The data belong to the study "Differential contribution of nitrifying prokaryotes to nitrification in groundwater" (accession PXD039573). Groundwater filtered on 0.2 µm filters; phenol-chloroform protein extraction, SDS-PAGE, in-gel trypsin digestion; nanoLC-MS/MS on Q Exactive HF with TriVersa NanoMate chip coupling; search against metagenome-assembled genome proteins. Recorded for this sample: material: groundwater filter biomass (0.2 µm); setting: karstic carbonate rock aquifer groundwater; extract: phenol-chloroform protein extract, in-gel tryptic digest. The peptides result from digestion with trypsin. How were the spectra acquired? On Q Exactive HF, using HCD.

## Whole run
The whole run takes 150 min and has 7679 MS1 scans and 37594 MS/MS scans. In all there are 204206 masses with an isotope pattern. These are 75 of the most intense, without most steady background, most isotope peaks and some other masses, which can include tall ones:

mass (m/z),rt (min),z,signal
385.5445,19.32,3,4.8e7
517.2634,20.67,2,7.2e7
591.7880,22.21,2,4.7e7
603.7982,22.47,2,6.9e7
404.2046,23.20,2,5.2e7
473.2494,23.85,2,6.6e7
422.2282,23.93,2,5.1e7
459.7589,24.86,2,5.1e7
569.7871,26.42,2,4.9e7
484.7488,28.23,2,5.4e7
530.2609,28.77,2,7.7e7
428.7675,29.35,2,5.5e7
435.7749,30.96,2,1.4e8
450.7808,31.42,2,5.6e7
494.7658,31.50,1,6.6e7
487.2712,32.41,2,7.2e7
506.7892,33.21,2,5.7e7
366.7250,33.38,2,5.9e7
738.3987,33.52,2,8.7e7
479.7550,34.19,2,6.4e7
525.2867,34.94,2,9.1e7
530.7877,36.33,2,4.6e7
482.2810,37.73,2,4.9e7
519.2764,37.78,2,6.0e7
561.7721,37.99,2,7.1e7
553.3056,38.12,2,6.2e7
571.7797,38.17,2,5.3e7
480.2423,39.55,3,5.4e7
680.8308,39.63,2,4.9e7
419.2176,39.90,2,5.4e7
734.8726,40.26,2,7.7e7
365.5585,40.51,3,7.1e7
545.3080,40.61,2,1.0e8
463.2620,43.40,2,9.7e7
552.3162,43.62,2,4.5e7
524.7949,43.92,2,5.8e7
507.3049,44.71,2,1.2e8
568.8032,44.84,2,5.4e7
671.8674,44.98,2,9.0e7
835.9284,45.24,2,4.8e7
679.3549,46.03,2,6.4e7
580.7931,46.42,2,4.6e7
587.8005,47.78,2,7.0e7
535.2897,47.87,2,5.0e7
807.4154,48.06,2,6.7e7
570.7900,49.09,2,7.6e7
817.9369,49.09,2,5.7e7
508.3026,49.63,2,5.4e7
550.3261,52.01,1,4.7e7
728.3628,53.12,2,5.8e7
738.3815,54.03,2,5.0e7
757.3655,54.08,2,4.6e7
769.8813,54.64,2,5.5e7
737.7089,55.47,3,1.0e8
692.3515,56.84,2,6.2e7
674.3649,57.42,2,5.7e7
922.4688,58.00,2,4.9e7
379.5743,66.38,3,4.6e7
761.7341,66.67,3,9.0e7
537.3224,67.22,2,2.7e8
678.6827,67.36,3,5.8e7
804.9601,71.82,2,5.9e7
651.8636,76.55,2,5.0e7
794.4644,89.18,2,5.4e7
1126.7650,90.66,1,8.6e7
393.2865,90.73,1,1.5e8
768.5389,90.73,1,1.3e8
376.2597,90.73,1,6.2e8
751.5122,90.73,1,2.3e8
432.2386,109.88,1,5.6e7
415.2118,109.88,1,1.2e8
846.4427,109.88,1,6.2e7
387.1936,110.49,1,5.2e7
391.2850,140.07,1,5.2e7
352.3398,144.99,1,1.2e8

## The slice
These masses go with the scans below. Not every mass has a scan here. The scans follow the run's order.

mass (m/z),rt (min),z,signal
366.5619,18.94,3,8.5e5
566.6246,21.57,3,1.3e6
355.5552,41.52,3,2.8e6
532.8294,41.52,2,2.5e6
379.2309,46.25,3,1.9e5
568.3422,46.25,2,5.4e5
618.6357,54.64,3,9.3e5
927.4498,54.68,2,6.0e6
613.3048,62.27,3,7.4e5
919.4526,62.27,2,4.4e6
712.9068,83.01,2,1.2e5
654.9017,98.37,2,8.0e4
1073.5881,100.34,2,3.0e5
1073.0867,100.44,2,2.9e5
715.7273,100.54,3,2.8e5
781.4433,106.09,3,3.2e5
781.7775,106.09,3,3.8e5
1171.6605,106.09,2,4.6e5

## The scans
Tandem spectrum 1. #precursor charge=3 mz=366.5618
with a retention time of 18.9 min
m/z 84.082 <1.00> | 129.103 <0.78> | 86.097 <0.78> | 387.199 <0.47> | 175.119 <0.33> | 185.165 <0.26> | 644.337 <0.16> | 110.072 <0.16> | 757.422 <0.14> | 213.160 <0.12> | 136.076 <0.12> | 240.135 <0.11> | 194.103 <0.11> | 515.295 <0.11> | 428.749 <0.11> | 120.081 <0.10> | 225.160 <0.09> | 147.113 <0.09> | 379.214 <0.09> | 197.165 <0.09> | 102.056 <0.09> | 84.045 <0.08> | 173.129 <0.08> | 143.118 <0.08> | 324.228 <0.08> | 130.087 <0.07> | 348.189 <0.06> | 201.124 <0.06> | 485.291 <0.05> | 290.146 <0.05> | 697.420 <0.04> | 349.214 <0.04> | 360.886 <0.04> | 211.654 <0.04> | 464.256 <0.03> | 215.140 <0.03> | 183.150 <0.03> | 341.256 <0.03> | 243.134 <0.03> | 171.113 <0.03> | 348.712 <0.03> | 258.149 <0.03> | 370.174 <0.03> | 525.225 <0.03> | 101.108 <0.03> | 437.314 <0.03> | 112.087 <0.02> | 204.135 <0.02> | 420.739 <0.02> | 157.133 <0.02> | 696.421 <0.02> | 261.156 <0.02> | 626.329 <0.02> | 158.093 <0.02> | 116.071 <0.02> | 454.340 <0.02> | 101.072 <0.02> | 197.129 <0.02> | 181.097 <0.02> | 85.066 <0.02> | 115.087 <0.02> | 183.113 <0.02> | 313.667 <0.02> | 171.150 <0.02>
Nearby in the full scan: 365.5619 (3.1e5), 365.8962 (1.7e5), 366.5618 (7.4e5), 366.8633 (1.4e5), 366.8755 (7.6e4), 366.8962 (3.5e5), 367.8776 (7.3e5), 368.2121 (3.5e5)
Assigned peaks: 175.12 is y1 +R; 290.15 is y2 +D; 387.20 is y3 +P; 194.10 is y3²⁺; 515.30 is y4 +K; 258.15 is y4²⁺; 644.34 is y5 +E; 757.42 is y6 +I; 379.21 is y6²⁺; 428.75 is y7²⁺ +V; 485.29 is y8²⁺ +L; 341.26 is b3 +KLV; 454.34 is b4 +I; 158.09 is y1-NH3; 370.17 is y3-NH3; 626.33 is y5-H2O; 313.67 is y5-H2O²⁺; 225.16 is b2-NH3; 324.23 is b3-NH3; 437.31 is b4-NH3; 101.11 is a1; 360.89 is prec-NH3³⁺; 185.17 is internal LV-CO; 213.16 is internal LV; 215.14 is internal IE-CO; 243.13 is internal IE; 84.05 is Imm-E-H2O; 84.08 is Imm-K-NH3; 86.10 is Imm-L/I; 102.06 is Imm-E; 112.09 is Imm-R-NH3
Plausible peptides: {"KLVIEKPDR": "secure, 99%"}

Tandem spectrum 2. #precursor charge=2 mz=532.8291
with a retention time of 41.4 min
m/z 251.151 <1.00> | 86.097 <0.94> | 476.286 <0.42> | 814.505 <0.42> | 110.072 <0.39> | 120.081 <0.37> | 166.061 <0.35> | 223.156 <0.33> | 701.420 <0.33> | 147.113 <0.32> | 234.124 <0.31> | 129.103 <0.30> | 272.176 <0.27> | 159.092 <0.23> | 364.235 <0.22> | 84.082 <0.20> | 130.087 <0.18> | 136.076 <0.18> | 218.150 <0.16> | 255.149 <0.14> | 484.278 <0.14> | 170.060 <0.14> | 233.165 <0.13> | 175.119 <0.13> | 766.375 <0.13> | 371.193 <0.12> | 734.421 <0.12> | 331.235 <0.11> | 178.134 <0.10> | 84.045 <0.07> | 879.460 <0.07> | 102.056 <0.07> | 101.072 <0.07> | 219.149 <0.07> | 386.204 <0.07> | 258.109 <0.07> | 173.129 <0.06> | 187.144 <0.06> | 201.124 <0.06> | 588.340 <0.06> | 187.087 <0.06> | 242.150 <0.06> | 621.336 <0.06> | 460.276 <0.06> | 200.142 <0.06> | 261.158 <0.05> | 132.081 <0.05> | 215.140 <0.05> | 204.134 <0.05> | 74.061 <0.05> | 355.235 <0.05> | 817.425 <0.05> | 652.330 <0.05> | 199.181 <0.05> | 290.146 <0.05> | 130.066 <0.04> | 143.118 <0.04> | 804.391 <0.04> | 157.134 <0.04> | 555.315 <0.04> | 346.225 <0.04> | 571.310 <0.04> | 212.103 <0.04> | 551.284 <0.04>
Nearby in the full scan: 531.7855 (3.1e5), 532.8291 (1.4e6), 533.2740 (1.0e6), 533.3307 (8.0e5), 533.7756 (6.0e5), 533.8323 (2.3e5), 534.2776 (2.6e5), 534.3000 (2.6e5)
Assigned peaks: 147.11 is y1 +K; 218.15 is y2 +A; 331.24 is y3 +L; 460.28 is y4 +E; 588.34 is y5 +Q; 701.42 is y6 +L; 814.51 is y7 +I; 476.29 is y8²⁺ +H; 251.15 is b2 +LH; 364.24 is b3 +I; 734.42 is b6 +LQE; 129.10 is y1-H2O; 130.09 is y1-NH3; 200.14 is y2-H2O; 201.12 is y2-NH3; 571.31 is y5-NH3; 346.23 is b3-H2O; 223.16 is a2; 242.15 is internal LQ; 258.11 is internal QE; 355.24 is internal ILQ; 371.19 is internal LQE; 484.28 is internal ILQE; 84.05 is Imm-E-H2O; 84.08 is Imm-K-NH3; 86.10 is Imm-L/I; 101.07 is Imm-Q; 102.06 is Imm-E; 110.07 is Imm-H
Plausible peptides: {"LHILQELAK": "secure, 99%"}

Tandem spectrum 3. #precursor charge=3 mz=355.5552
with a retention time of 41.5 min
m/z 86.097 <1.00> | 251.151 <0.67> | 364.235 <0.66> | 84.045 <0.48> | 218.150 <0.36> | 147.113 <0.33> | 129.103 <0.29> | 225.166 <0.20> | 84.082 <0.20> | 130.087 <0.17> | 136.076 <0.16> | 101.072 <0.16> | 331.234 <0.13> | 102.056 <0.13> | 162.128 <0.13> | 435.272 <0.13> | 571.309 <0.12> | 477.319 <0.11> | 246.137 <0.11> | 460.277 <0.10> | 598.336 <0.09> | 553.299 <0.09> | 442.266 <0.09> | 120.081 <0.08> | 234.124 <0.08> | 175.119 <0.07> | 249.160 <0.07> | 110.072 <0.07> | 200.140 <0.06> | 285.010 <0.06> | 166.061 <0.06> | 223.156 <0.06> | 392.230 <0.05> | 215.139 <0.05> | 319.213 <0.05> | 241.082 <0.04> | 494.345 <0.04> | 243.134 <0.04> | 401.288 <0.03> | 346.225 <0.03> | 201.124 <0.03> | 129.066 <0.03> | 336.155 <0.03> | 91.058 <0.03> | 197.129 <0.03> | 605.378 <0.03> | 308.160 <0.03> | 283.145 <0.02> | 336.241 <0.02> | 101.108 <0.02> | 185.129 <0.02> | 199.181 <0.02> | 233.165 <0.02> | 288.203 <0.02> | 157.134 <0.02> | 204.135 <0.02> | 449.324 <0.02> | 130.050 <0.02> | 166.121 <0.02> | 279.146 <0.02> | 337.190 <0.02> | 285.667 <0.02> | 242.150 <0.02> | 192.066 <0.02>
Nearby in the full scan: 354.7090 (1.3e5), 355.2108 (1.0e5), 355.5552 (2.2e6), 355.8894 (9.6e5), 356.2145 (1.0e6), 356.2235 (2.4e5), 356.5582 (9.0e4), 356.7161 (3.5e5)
The same neutral mass as scan 2, at another charge and at about the same time. The peaks in common include that scan's b2, b3, y1, y2, y3 and y4.
Assigned peaks: 147.11 is y1 +K; 218.15 is y2 +A; 331.23 is y3 +L; 166.12 is y3²⁺; 460.28 is y4 +E; 251.15 is b2 +LH; 364.24 is b3 +I; 477.32 is b4 +L; 605.38 is b5 +Q; 129.10 is y1-H2O; 130.09 is y1-NH3; 200.14 is y2-H2O; 201.12 is y2-NH3; 442.27 is y4-H2O; 571.31 is y5-NH3; 285.67 is y5-H2O²⁺; 346.23 is b3-H2O; 223.16 is a2; 336.24 is a3; 449.32 is a4; 157.13 is internal LA-CO; 185.13 is internal LA; 215.14 is internal EL-CO; 242.15 is internal LQ; 243.13 is internal EL; 84.05 is Imm-E-H2O; 84.08 is Imm-K-NH3; 86.10 is Imm-L/I; 101.07 is Imm-Q; 101.11 is Imm-K; 102.06 is Imm-E; 110.07 is Imm-H
Plausible peptides: {"LHILQELAK": "secure, 99%"}

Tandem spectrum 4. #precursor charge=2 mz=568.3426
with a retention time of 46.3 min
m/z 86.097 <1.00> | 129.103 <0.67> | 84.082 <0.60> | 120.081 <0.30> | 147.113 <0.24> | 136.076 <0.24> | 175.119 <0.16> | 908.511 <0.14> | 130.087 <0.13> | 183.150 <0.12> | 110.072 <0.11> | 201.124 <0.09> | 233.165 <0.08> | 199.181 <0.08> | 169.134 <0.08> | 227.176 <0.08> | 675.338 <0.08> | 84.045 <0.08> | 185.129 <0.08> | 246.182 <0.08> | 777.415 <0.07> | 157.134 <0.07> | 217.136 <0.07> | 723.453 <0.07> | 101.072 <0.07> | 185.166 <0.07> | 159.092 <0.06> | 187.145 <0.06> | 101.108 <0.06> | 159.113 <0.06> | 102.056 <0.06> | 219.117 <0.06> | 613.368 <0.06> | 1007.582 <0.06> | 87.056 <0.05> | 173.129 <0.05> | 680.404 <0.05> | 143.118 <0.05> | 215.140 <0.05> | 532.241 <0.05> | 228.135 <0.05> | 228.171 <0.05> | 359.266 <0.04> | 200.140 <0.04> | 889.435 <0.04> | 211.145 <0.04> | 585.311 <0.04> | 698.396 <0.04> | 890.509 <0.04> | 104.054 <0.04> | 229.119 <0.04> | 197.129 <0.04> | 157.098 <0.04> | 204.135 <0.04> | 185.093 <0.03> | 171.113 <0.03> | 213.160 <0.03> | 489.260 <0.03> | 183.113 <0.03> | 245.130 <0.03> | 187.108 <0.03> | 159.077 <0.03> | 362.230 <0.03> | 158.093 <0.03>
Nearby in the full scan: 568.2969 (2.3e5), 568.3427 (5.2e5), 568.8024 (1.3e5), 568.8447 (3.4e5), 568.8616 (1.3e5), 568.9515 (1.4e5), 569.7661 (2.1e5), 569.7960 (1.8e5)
Assigned peaks: 147.11 is y1 +K; 246.18 is y2 +V; 359.27 is y3 +L; 680.40 is y6 +ASY; 908.51 is y8 +DI; 1007.58 is y9 +V; 228.17 is b2 +KV; 777.42 is b7; 890.51 is b8 +L; 129.10 is y1-H2O; 130.09 is y1-NH3; 211.15 is b2-NH3; 101.11 is a1; 84.08 is Imm-K-NH3; 86.10 is Imm-L/I; 136.08 is Imm-Y
Plausible peptides: {"KVDIASYLVK": "secure, 99%"}

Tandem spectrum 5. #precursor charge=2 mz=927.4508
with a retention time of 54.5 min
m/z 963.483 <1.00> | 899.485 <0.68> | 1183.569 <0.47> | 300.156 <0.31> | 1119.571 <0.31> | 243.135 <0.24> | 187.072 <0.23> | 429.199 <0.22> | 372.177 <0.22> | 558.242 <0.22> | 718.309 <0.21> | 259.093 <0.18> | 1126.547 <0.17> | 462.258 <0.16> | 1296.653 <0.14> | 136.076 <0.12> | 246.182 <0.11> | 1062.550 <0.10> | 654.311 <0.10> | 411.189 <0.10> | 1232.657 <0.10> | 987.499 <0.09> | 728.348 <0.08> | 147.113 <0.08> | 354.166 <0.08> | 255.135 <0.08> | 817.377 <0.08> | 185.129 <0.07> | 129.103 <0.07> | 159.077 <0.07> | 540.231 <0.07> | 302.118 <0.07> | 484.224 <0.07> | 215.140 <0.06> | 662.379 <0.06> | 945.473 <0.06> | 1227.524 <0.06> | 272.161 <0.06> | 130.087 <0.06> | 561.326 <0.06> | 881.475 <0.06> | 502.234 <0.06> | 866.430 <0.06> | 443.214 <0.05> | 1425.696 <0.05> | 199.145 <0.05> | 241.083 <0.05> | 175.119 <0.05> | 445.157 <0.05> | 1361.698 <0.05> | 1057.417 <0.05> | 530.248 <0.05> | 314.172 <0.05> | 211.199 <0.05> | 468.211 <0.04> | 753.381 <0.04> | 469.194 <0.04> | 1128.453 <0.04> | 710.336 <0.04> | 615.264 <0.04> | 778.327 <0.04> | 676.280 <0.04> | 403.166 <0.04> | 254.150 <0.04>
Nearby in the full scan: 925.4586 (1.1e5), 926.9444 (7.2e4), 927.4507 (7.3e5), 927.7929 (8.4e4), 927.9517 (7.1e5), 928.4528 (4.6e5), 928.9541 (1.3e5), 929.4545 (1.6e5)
Assigned peaks: 147.11 is y1 +K; 246.18 is y2 +V; 462.26 is y4 +TD; 561.33 is y5 +V; 662.38 is y6 +T; 866.43 is y8 +GM[Oxidation]; 963.48 is y9 +P; 1126.55 is y10 +Y; 1183.57 is y11 +G; 1296.65 is y12 +L; 1425.70 is y13 +E; 187.07 is b2 +DA; 300.16 is b3 +L; 429.20 is b4 +E; 558.24 is b5 +E; 728.35 is b7 +LG; 129.10 is y1-H2O; 130.09 is y1-NH3; 899.49 is y9-CH4SO; 945.47 is y9-H2O; 1062.55 is y10-CH4SO; 1119.57 is y11-CH4SO; 1232.66 is y12-CH4SO; 1361.70 is y13-CH4SO; 411.19 is b4-H2O; 540.23 is b5-H2O; 710.34 is b7-H2O; 159.08 is a2; 272.16 is a3; 530.25 is a5; 185.13 is internal AL; 215.14 is internal LE-CO; 241.08 is internal EE-H2O; 243.14 is internal LE; 259.09 is internal EE; 302.12 is internal PGM[Oxidation]; 314.17 is internal ALE; 354.17 is internal LEE-H2O; 372.18 is internal LEE; 403.17 is internal PGM[Oxidation]T; 443.21 is internal ALEE; 502.23 is internal PGM[Oxidation]TV; 136.08 is Imm-Y
Plausible peptides: {"DALEELGYPGM[Oxidation]TVTDVK": "secure, 98%"}

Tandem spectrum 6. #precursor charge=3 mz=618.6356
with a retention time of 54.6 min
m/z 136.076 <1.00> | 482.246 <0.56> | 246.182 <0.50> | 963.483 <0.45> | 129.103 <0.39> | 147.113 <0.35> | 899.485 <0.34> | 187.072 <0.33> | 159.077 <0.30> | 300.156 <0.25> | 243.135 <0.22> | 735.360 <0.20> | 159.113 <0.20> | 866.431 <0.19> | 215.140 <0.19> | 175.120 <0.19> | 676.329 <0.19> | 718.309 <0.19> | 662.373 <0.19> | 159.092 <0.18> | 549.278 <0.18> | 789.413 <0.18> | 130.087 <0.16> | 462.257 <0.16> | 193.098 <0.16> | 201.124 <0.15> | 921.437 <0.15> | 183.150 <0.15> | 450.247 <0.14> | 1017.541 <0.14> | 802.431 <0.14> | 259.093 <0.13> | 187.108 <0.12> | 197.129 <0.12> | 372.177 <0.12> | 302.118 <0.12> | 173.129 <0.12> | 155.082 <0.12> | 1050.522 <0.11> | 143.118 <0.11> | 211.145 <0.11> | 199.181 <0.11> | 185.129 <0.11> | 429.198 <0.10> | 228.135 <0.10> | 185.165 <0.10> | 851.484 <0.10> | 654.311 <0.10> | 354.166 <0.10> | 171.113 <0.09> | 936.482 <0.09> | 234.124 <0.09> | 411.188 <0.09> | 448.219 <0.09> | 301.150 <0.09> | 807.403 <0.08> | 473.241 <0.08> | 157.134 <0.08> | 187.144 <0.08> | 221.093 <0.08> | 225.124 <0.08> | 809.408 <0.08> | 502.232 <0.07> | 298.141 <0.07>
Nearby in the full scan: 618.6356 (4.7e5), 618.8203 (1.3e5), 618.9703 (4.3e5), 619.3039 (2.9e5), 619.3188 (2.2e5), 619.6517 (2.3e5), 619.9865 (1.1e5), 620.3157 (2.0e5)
Same neutral mass as scan 5, in a different charge state and at about the same time. Shared peaks include that scan's b3, b4, y1, y2, y4, y6, y8 and y9.
Assigned peaks: 147.11 is y1 +K; 246.18 is y2 +V; 462.26 is y4 +TD; 662.37 is y6 +TV; 809.41 is y7 +M[Oxidation]; 866.43 is y8 +G; 963.48 is y9 +P; 482.25 is y9²⁺; 187.07 is b2 +DA; 300.16 is b3 +L; 429.20 is b4 +E; 129.10 is y1-H2O; 130.09 is y1-NH3; 802.43 is y8-CH4SO; 899.49 is y9-CH4SO; 450.25 is y9-CH4SO²⁺; 473.24 is y9-H2O²⁺; 411.19 is b4-H2O; 159.08 is a2; 143.12 is internal LG-CO; 155.08 is internal PG; 157.13 is internal AL-CO; 171.11 is internal LG; 173.13 is internal TV-CO; 185.13 is internal AL; 193.10 is internal GY-CO; 201.12 is internal TV; 215.14 is internal LE-CO; 221.09 is internal GY; 225.12 is internal LE-H2O; 243.14 is internal LE; 259.09 is internal EE; 302.12 is internal PGM[Oxidation]; 354.17 is internal LEE-H2O; 372.18 is internal LEE; 502.23 is internal PGM[Oxidation]TV; 136.08 is Imm-Y
Plausible peptides: {"DALEELGYPGM[Oxidation]TVTDVK": "secure, 99%"}

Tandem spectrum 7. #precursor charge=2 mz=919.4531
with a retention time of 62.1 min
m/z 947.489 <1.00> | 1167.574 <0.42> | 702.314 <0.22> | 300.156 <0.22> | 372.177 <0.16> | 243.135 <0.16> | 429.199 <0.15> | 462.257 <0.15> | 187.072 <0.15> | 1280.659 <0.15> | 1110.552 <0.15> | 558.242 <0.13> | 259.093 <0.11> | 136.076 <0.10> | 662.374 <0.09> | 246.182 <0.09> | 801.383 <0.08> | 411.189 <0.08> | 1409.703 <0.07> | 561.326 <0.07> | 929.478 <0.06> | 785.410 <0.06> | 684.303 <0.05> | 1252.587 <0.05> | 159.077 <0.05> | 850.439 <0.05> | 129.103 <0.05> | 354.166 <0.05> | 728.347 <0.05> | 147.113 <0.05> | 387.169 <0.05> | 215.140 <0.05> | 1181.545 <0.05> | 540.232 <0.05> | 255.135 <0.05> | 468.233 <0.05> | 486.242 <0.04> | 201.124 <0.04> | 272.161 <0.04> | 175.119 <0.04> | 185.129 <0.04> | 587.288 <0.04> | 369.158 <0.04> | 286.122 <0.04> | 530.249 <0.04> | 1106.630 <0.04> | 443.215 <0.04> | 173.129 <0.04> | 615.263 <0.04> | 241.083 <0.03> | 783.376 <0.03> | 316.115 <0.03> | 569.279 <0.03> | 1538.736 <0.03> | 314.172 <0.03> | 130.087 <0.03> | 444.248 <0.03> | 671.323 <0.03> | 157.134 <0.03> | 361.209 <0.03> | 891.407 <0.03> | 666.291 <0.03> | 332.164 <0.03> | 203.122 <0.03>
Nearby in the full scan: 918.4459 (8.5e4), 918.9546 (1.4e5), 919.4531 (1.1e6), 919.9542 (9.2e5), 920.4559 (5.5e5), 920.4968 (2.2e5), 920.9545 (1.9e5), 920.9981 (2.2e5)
Relative to scan 6, this peptide measures about 15.99 Da lighter. Shared peaks include scan 6's b2, b3, b4, y1, y2, y4 and y6. Shifted by that mass: that scan's y8 to 850.44, y9 to 947.49.
Assigned peaks: 147.11 is y1 +K; 246.18 is y2 +V; 361.21 is y3 +D; 462.26 is y4 +T; 561.33 is y5 +V; 662.37 is y6 +T; 850.44 is y8 +GM; 947.49 is y9 +P; 1110.55 is y10 +Y; 1167.57 is y11 +G; 1280.66 is y12 +L; 1409.70 is y13 +E; 1538.74 is y14 +E; 187.07 is b2 +DA; 300.16 is b3 +L; 429.20 is b4 +E; 558.24 is b5 +E; 671.32 is b6 +L; 728.35 is b7 +G; 891.41 is b8 +Y; 129.10 is y1-H2O; 130.09 is y1-NH3; 444.25 is y4-H2O; 929.48 is y9-H2O; 411.19 is b4-H2O; 540.23 is b5-H2O; 159.08 is a2; 272.16 is a3; 530.25 is a5; 157.13 is internal AL-CO; 173.13 is internal TV-CO; 185.13 is internal AL; 201.12 is internal TV; 215.14 is internal LE-CO; 241.08 is internal EE-H2O; 243.14 is internal LE; 259.09 is internal EE; 286.12 is internal PGM; 314.17 is internal ALE; 332.16 is internal MTV; 354.17 is internal LEE-H2O; 372.18 is internal LEE; 387.17 is internal PGMT; 443.22 is internal ALEE; 486.24 is internal PGMTV; 587.29 is internal PGMTVT; 136.08 is Imm-Y
Plausible peptides: {"DALEELGYPGMTVTDVK": "secure, 99%"}

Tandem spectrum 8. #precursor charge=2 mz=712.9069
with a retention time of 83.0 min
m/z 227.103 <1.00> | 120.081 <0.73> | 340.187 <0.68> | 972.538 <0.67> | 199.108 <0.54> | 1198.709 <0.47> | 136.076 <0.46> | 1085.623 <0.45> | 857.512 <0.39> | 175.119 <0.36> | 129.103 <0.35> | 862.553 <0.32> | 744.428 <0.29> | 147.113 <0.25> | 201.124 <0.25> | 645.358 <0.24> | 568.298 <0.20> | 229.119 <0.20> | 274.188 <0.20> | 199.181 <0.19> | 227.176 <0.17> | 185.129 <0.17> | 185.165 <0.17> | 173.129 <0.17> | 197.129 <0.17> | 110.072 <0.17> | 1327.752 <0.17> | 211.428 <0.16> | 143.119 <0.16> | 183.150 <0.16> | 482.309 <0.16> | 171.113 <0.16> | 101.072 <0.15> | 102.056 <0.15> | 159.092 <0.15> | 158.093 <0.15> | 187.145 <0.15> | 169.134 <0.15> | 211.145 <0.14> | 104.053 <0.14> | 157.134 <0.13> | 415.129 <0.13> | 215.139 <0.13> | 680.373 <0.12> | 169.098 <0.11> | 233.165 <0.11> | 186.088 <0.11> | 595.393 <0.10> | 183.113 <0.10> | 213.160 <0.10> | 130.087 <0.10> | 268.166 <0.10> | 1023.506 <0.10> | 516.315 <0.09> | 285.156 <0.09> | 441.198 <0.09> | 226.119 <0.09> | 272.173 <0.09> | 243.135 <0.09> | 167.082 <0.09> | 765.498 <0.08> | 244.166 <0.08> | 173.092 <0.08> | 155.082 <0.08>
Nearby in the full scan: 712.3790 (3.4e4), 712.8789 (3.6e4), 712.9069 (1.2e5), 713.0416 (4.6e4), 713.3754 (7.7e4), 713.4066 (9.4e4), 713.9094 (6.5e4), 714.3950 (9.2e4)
Assigned peaks: 175.12 is y1 +R; 274.19 is y2 +V; 516.32 is y4 +LE; 645.36 is y5 +E; 744.43 is y6 +V; 857.51 is y7 +L; 972.54 is y8 +D; 1085.62 is y9 +L; 1198.71 is y10 +L; 1327.75 is y11 +E; 227.10 is b2 +PE; 340.19 is b3 +L; 568.30 is b5 +LD; 158.09 is y1-NH3; 199.11 is a2; 185.17 is internal LV-CO; 199.18 is internal LL-CO; 201.12 is internal LD-CO; 213.16 is internal LV; 215.14 is internal EL-CO; 227.18 is internal LL; 229.12 is internal LD; 243.14 is internal EL; 102.06 is Imm-E
Plausible peptides: {"PELLDLVELEVR": "secure, 99%"}

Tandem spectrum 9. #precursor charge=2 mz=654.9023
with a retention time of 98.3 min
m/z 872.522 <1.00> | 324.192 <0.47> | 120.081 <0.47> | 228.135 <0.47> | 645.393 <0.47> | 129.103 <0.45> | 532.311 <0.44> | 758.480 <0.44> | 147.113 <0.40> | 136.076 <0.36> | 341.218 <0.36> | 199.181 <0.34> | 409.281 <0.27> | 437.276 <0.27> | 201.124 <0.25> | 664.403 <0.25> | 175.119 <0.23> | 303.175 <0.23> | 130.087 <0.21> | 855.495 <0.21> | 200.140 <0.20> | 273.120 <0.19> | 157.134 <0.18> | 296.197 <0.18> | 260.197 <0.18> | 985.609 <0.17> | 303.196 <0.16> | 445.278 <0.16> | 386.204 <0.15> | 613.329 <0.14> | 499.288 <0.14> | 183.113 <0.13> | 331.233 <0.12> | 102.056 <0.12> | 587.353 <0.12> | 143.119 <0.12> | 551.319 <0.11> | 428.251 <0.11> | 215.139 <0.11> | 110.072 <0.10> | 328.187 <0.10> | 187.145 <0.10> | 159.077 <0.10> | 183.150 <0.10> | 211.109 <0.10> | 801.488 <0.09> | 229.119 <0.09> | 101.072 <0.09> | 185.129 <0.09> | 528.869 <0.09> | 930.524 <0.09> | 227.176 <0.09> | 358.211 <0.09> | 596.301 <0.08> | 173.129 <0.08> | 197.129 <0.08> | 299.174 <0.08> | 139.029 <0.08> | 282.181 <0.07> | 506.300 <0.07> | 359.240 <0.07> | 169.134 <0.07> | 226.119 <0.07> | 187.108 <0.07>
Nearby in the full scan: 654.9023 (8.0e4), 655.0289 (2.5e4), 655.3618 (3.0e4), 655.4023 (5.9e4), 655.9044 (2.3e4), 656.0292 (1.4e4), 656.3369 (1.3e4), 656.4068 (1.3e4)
Assigned peaks: 147.11 is y1 +K; 260.20 is y2 +I; 331.23 is y3 +A; 445.28 is y4 +N; 532.31 is y5 +S; 645.39 is y6 +L; 758.48 is y7 +L; 872.52 is y8 +N; 985.61 is y9 +I; 211.11 is b2 +[Gln->pyro-Glu]-QV; 324.19 is b3 +L; 437.28 is b4 +I; 551.32 is b5 +N; 664.40 is b6 +L; 129.10 is y1-H2O; 130.09 is y1-NH3; 428.25 is y4-NH3; 855.50 is y8-NH3; 183.11 is a2; 296.20 is a3; 409.28 is a4; 157.13 is internal AI-CO; 173.13 is internal LS-CO; 185.13 is internal AI; 199.18 is internal LI-CO; 200.14 is internal IN-CO; 201.12 is internal LS; 227.18 is internal LI; 228.14 is internal IN; 273.12 is internal SNA; 299.17 is internal NAI; 341.22 is internal LIN; 386.20 is internal LSNA; 101.07 is Imm-Q
Plausible peptides: {"[Gln->pyro-Glu]-QVLINLLSNAIK": "uncertain, 50%", "[Gln->pyro-Glu]-QVLLNLLSNAIK": "uncertain, 50%"}
Mass alone cannot separate the I and L versions.

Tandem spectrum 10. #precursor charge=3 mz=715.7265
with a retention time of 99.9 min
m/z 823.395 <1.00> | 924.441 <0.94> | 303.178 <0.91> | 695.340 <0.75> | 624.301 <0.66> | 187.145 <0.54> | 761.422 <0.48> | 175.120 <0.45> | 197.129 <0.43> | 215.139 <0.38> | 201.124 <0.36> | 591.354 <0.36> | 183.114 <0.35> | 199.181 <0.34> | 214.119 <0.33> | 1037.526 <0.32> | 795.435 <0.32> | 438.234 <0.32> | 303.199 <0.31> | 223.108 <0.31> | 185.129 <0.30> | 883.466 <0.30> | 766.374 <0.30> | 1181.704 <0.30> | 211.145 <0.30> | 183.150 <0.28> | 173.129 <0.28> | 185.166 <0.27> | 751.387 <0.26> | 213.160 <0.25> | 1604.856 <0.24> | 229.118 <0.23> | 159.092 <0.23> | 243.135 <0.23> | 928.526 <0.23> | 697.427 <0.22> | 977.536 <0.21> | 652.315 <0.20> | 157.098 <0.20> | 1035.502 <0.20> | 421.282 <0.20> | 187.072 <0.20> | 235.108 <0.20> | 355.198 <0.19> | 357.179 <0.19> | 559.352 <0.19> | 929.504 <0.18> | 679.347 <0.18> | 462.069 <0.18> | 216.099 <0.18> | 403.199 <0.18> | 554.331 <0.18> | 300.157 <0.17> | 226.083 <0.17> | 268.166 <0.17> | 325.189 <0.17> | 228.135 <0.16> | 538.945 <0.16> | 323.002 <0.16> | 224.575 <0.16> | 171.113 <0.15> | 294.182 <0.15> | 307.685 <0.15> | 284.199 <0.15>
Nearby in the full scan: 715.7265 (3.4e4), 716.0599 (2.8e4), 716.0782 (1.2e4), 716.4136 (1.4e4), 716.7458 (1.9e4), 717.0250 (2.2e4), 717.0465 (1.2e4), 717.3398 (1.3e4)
Assigned peaks: 294.18 is y2 +FK; 438.23 is y4 +SG; 624.30 is y6 +GE; 695.34 is y7 +A; 766.37 is y8 +A; 823.40 is y9 +G; 924.44 is y10 +T; 1037.53 is y11 +I; 214.12 is b2 +VN; 795.44 is b8; 403.20 is y9-H2O²⁺; 929.50 is y19-NH3²⁺; 679.35 is b7-NH3; 977.54 is b10-H2O; 268.17 is internal GPI; 355.20 is internal GPIS
Plausible peptides: {"VNGPISQVVTLITGAAGESGFK": "probable, 90%"}

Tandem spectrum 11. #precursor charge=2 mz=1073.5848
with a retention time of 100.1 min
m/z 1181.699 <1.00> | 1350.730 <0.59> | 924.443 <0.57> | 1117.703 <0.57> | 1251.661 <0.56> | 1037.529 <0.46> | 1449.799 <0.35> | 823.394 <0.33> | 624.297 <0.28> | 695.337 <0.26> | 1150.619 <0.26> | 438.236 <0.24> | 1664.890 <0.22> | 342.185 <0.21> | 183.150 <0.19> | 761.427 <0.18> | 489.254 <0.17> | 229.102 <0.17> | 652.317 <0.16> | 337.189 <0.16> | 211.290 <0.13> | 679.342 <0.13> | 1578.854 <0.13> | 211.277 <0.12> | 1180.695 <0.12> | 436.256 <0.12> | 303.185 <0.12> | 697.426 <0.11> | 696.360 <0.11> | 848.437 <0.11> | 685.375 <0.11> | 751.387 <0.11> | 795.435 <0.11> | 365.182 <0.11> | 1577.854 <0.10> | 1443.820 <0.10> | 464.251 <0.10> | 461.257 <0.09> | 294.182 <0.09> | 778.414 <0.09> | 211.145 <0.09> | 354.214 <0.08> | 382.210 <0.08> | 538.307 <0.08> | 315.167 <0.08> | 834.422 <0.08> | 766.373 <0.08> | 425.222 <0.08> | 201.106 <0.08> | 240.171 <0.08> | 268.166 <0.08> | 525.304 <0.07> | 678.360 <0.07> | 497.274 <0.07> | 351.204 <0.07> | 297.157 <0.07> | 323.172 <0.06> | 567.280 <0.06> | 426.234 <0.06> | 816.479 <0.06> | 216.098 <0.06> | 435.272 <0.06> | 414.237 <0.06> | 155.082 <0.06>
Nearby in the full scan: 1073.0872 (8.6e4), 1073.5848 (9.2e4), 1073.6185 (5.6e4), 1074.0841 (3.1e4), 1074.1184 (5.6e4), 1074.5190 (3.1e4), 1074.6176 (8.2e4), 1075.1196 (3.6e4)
Assigned peaks: 294.18 is y2 +FK; 351.20 is y3 +G; 438.24 is y4 +S; 567.28 is y5 +E; 624.30 is y6 +G; 695.34 is y7 +A; 766.37 is y8 +A; 823.39 is y9 +G; 924.44 is y10 +T; 1037.53 is y11 +I; 1150.62 is y12 +L; 1251.66 is y13 +T; 1350.73 is y14 +V; 1449.80 is y15 +V; 1577.85 is y16 +Q; 1664.89 is y17 +S; 795.44 is b8; 464.25 is b5-NH3; 678.36 is b7-H2O; 679.34 is b7-NH3; 778.41 is b8-NH3; 155.08 is internal GP; 183.15 is internal PI-CO; 211.15 is internal PI; 216.10 is internal SQ; 268.17 is internal GPI; 297.16 is internal SQV-H2O; 315.17 is internal SQV; 382.21 is internal NGPI; 414.24 is internal SQVV; 426.23 is internal PISQ; 525.30 is internal PISQV; 1578.85 is y16+i
Plausible peptides: {"VNGPISQVVTLITGAAGESGFK via the M+1 peak": "secure, 99%"}

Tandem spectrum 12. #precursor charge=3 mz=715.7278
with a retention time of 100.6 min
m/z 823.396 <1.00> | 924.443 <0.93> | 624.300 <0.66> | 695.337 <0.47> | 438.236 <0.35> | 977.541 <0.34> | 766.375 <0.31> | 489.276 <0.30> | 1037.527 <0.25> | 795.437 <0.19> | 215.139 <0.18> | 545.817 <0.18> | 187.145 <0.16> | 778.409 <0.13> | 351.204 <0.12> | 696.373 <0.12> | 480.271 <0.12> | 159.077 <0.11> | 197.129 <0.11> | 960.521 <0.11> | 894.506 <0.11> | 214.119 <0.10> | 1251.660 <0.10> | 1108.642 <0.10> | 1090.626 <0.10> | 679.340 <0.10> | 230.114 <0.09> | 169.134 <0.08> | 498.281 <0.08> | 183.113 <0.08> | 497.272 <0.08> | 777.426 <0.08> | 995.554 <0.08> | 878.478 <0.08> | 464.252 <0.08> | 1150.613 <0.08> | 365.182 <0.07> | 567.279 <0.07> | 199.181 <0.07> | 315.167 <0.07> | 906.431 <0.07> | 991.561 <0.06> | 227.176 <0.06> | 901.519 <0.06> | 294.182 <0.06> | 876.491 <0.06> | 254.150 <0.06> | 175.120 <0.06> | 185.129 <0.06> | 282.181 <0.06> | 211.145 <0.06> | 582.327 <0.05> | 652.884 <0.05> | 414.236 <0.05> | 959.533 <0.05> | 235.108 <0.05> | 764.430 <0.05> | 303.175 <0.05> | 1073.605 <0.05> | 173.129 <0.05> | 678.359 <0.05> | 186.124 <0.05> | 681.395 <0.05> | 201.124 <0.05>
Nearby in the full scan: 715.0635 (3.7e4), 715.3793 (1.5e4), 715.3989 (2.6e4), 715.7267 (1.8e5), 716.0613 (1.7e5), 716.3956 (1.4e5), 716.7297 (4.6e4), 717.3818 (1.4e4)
Same precursor as scan 10. Recurring here: scan 10's y2, y4, y6, y7, y8, y9, y10 and y11.
Assigned peaks: 294.18 is y2 +FK; 351.20 is y3 +G; 438.24 is y4 +S; 567.28 is y5 +E; 624.30 is y6 +G; 695.34 is y7 +A; 766.38 is y8 +A; 823.40 is y9 +G; 924.44 is y10 +T; 1037.53 is y11 +I; 1150.61 is y12 +L; 1251.66 is y13 +T; 214.12 is b2 +VN; 696.37 is b7; 795.44 is b8 +V; 894.51 is b9 +V; 995.55 is b10 +T; 1108.64 is b11 +L; 906.43 is y10-H2O; 464.25 is b5-NH3; 678.36 is b7-H2O; 679.34 is b7-NH3; 777.43 is b8-H2O; 778.41 is b8-NH3; 876.49 is b9-H2O; 977.54 is b10-H2O; 1090.63 is b11-H2O; 186.12 is a2; 159.08 is internal TG; 173.13 is internal IS-CO; 183.11 is internal IS-H2O; 187.15 is internal TL-CO; 197.13 is internal TL-H2O; 199.18 is internal LI-CO; 201.12 is internal IS; 211.15 is internal PI; 215.14 is internal TL; 227.18 is internal LI; 230.11 is internal TGA; 315.17 is internal SQV; 414.24 is internal SQVV
Plausible peptides: {"VNGPISQVVTLITGAAGESGFK": "secure, 99%"}

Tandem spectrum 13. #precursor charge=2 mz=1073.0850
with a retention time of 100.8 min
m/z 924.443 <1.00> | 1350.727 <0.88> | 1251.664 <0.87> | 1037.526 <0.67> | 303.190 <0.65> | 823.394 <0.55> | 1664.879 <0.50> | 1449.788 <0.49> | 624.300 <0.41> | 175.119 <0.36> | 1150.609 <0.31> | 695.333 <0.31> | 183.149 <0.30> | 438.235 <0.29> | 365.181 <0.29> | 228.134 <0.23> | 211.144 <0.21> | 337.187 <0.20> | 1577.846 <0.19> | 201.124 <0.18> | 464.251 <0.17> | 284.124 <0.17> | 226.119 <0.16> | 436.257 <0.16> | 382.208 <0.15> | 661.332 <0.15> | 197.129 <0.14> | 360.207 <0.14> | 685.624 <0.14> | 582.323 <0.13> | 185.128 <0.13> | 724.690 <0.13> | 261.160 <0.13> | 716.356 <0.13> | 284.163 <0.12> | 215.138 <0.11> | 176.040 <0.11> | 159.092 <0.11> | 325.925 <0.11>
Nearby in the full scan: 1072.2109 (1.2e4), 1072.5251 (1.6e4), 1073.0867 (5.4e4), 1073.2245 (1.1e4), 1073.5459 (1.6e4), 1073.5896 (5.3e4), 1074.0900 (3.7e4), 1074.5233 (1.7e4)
Same neutral mass as scan 10, in a different charge state. The peaks in common include that scan's y4, y6, y7, y9, y10 and y11.
Assigned peaks: 438.24 is y4; 624.30 is y6 +GE; 695.33 is y7 +A; 823.39 is y9 +GA; 924.44 is y10 +T; 1037.53 is y11 +I; 1150.61 is y12 +L; 1251.66 is y13 +T; 1350.73 is y14 +V; 1449.79 is y15 +V; 1577.85 is y16 +Q; 1664.88 is y17 +S; 464.25 is b5-NH3; 183.15 is internal PI-CO; 197.13 is internal TL-H2O; 201.12 is internal IS; 211.14 is internal PI; 215.14 is internal TL; 228.13 is internal QV; 382.21 is internal NGPI
Plausible peptides: {"VNGPISQVVTLITGAAGESGFK": "secure, 99%"}

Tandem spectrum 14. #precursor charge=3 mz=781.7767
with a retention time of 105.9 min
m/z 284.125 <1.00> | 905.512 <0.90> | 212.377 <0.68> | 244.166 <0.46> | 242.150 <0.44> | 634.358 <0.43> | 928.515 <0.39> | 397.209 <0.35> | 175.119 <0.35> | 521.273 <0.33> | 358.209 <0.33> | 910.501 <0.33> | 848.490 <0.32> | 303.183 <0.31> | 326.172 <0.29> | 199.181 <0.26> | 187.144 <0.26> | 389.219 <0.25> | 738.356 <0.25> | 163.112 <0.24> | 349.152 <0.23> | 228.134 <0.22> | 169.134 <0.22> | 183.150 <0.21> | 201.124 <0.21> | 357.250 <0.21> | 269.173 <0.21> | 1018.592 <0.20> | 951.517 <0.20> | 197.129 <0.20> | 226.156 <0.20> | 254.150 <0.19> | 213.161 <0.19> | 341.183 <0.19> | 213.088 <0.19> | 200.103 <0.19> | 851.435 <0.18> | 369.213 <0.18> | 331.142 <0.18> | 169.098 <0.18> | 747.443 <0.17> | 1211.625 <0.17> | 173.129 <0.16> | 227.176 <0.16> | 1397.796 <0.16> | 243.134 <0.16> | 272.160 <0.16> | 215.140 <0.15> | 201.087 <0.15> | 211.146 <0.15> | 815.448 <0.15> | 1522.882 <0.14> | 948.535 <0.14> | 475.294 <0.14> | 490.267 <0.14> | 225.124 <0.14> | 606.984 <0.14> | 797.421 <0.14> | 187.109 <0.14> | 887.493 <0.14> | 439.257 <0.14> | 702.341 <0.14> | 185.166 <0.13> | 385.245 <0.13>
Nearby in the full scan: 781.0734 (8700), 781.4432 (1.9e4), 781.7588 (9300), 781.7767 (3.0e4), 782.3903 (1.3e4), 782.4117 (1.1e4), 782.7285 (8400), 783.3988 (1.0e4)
Assigned peaks: 244.17 is y2 +PK; 358.21 is y3 +N; 521.27 is y4 +Y; 634.36 is y5 +I; 747.44 is y6 +L; 848.49 is y7 +T; 905.51 is y8 +G; 1018.59 is y9 +I; 242.15 is b2 +IQ; 389.22 is b3 +F; 490.27 is b4 +T; 702.34 is b6 +PD; 928.52 is b8 +LL; 1211.63 is b11 +PAD; 226.16 is y2-H2O; 341.18 is y3-NH3; 887.49 is y8-H2O; 225.12 is b2-NH3; 797.42 is b7-H2O; 910.50 is b8-H2O; 254.15 is internal IGT-H2O; 272.16 is internal IGT; 284.13 is internal PAD; 326.17 is internal PDL; 385.25 is internal LIGT; 397.21 is internal LPAD; 439.26 is internal PDLL
Plausible peptides: {"IQFTPDLLPADLIGTLIYNPK via the M+1 peak": "secure, 99%"}

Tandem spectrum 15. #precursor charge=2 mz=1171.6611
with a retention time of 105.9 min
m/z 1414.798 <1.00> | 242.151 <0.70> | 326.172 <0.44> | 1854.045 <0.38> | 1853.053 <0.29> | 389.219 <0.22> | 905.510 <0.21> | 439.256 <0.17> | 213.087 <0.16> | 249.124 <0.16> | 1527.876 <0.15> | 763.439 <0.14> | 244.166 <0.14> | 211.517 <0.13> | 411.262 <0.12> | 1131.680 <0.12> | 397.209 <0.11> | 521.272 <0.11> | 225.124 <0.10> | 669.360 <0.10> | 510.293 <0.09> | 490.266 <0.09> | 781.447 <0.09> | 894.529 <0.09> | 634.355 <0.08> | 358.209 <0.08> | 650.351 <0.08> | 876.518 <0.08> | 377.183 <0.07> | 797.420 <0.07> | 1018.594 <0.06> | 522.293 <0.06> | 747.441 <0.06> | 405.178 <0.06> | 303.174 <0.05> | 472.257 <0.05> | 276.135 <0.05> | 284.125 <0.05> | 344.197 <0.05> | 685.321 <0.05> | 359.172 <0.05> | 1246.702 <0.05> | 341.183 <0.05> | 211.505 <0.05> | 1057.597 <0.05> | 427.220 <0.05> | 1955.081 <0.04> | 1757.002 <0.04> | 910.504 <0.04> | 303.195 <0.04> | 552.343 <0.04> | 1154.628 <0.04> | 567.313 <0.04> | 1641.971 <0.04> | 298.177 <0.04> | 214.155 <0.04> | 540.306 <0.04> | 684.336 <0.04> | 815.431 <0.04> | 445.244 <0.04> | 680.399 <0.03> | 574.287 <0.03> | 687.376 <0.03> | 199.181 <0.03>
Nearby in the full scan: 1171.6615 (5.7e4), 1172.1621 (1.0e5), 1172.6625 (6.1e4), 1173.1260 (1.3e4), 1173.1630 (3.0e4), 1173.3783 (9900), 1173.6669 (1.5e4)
Assigned peaks: 244.17 is y2 +PK; 358.21 is y3 +N; 521.27 is y4 +Y; 634.36 is y5 +I; 747.44 is y6 +L; 905.51 is y8 +GT; 1018.59 is y9 +I; 1131.68 is y10 +L; 1246.70 is y11 +D; 1414.80 is y13 +PA; 1527.88 is y14 +L; 1853.05 is y17 +PDL; 242.15 is b2 +IQ; 389.22 is b3 +F; 490.27 is b4 +T; 815.43 is b7 +PDL; 341.18 is y3-NH3; 225.12 is b2-NH3; 472.26 is b4-H2O; 684.34 is b6-H2O; 685.32 is b6-NH3; 797.42 is b7-H2O; 910.50 is b8-H2O; 214.16 is a2; 213.09 is internal PD; 249.12 is internal FT; 276.14 is internal QF; 284.13 is internal PAD; 326.17 is internal PDL; 359.17 is internal QFT-H2O; 377.18 is internal QFT; 397.21 is internal LPAD; 427.22 is internal TPDL; 439.26 is internal PDLL; 510.29 is internal PADLI; 567.31 is internal PADLIG; 1854.05 is y17+i
Plausible peptides: {"IQFTPDLLPADLIGTLIYNPK": "secure, 99%"}

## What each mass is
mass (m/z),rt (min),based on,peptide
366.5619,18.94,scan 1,KLVIEKPDR
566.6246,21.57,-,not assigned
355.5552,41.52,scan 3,LHILQELAK
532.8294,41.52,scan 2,LHILQELAK
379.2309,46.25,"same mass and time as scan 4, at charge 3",KVDIASYLVK
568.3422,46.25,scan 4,KVDIASYLVK
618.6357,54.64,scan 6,DALEELGYPGM[Oxidation]TVTDVK
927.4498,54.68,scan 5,DALEELGYPGM[Oxidation]TVTDVK
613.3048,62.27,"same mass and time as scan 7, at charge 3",DALEELGYPGMTVTDVK
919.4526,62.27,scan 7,DALEELGYPGMTVTDVK
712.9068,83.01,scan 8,PELLDLVELEVR
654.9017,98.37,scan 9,[Gln->pyro-Glu]-QVLINLLSNAIK (I or L uncertain)
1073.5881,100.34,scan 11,VNGPISQVVTLITGAAGESGFK via the M+1 peak
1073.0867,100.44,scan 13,VNGPISQVVTLITGAAGESGFK
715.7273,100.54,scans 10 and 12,VNGPISQVVTLITGAAGESGFK
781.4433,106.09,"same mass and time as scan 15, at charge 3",IQFTPDLLPADLIGTLIYNPK
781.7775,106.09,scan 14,IQFTPDLLPADLIGTLIYNPK via the M+1 peak
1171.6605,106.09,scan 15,IQFTPDLLPADLIGTLIYNPK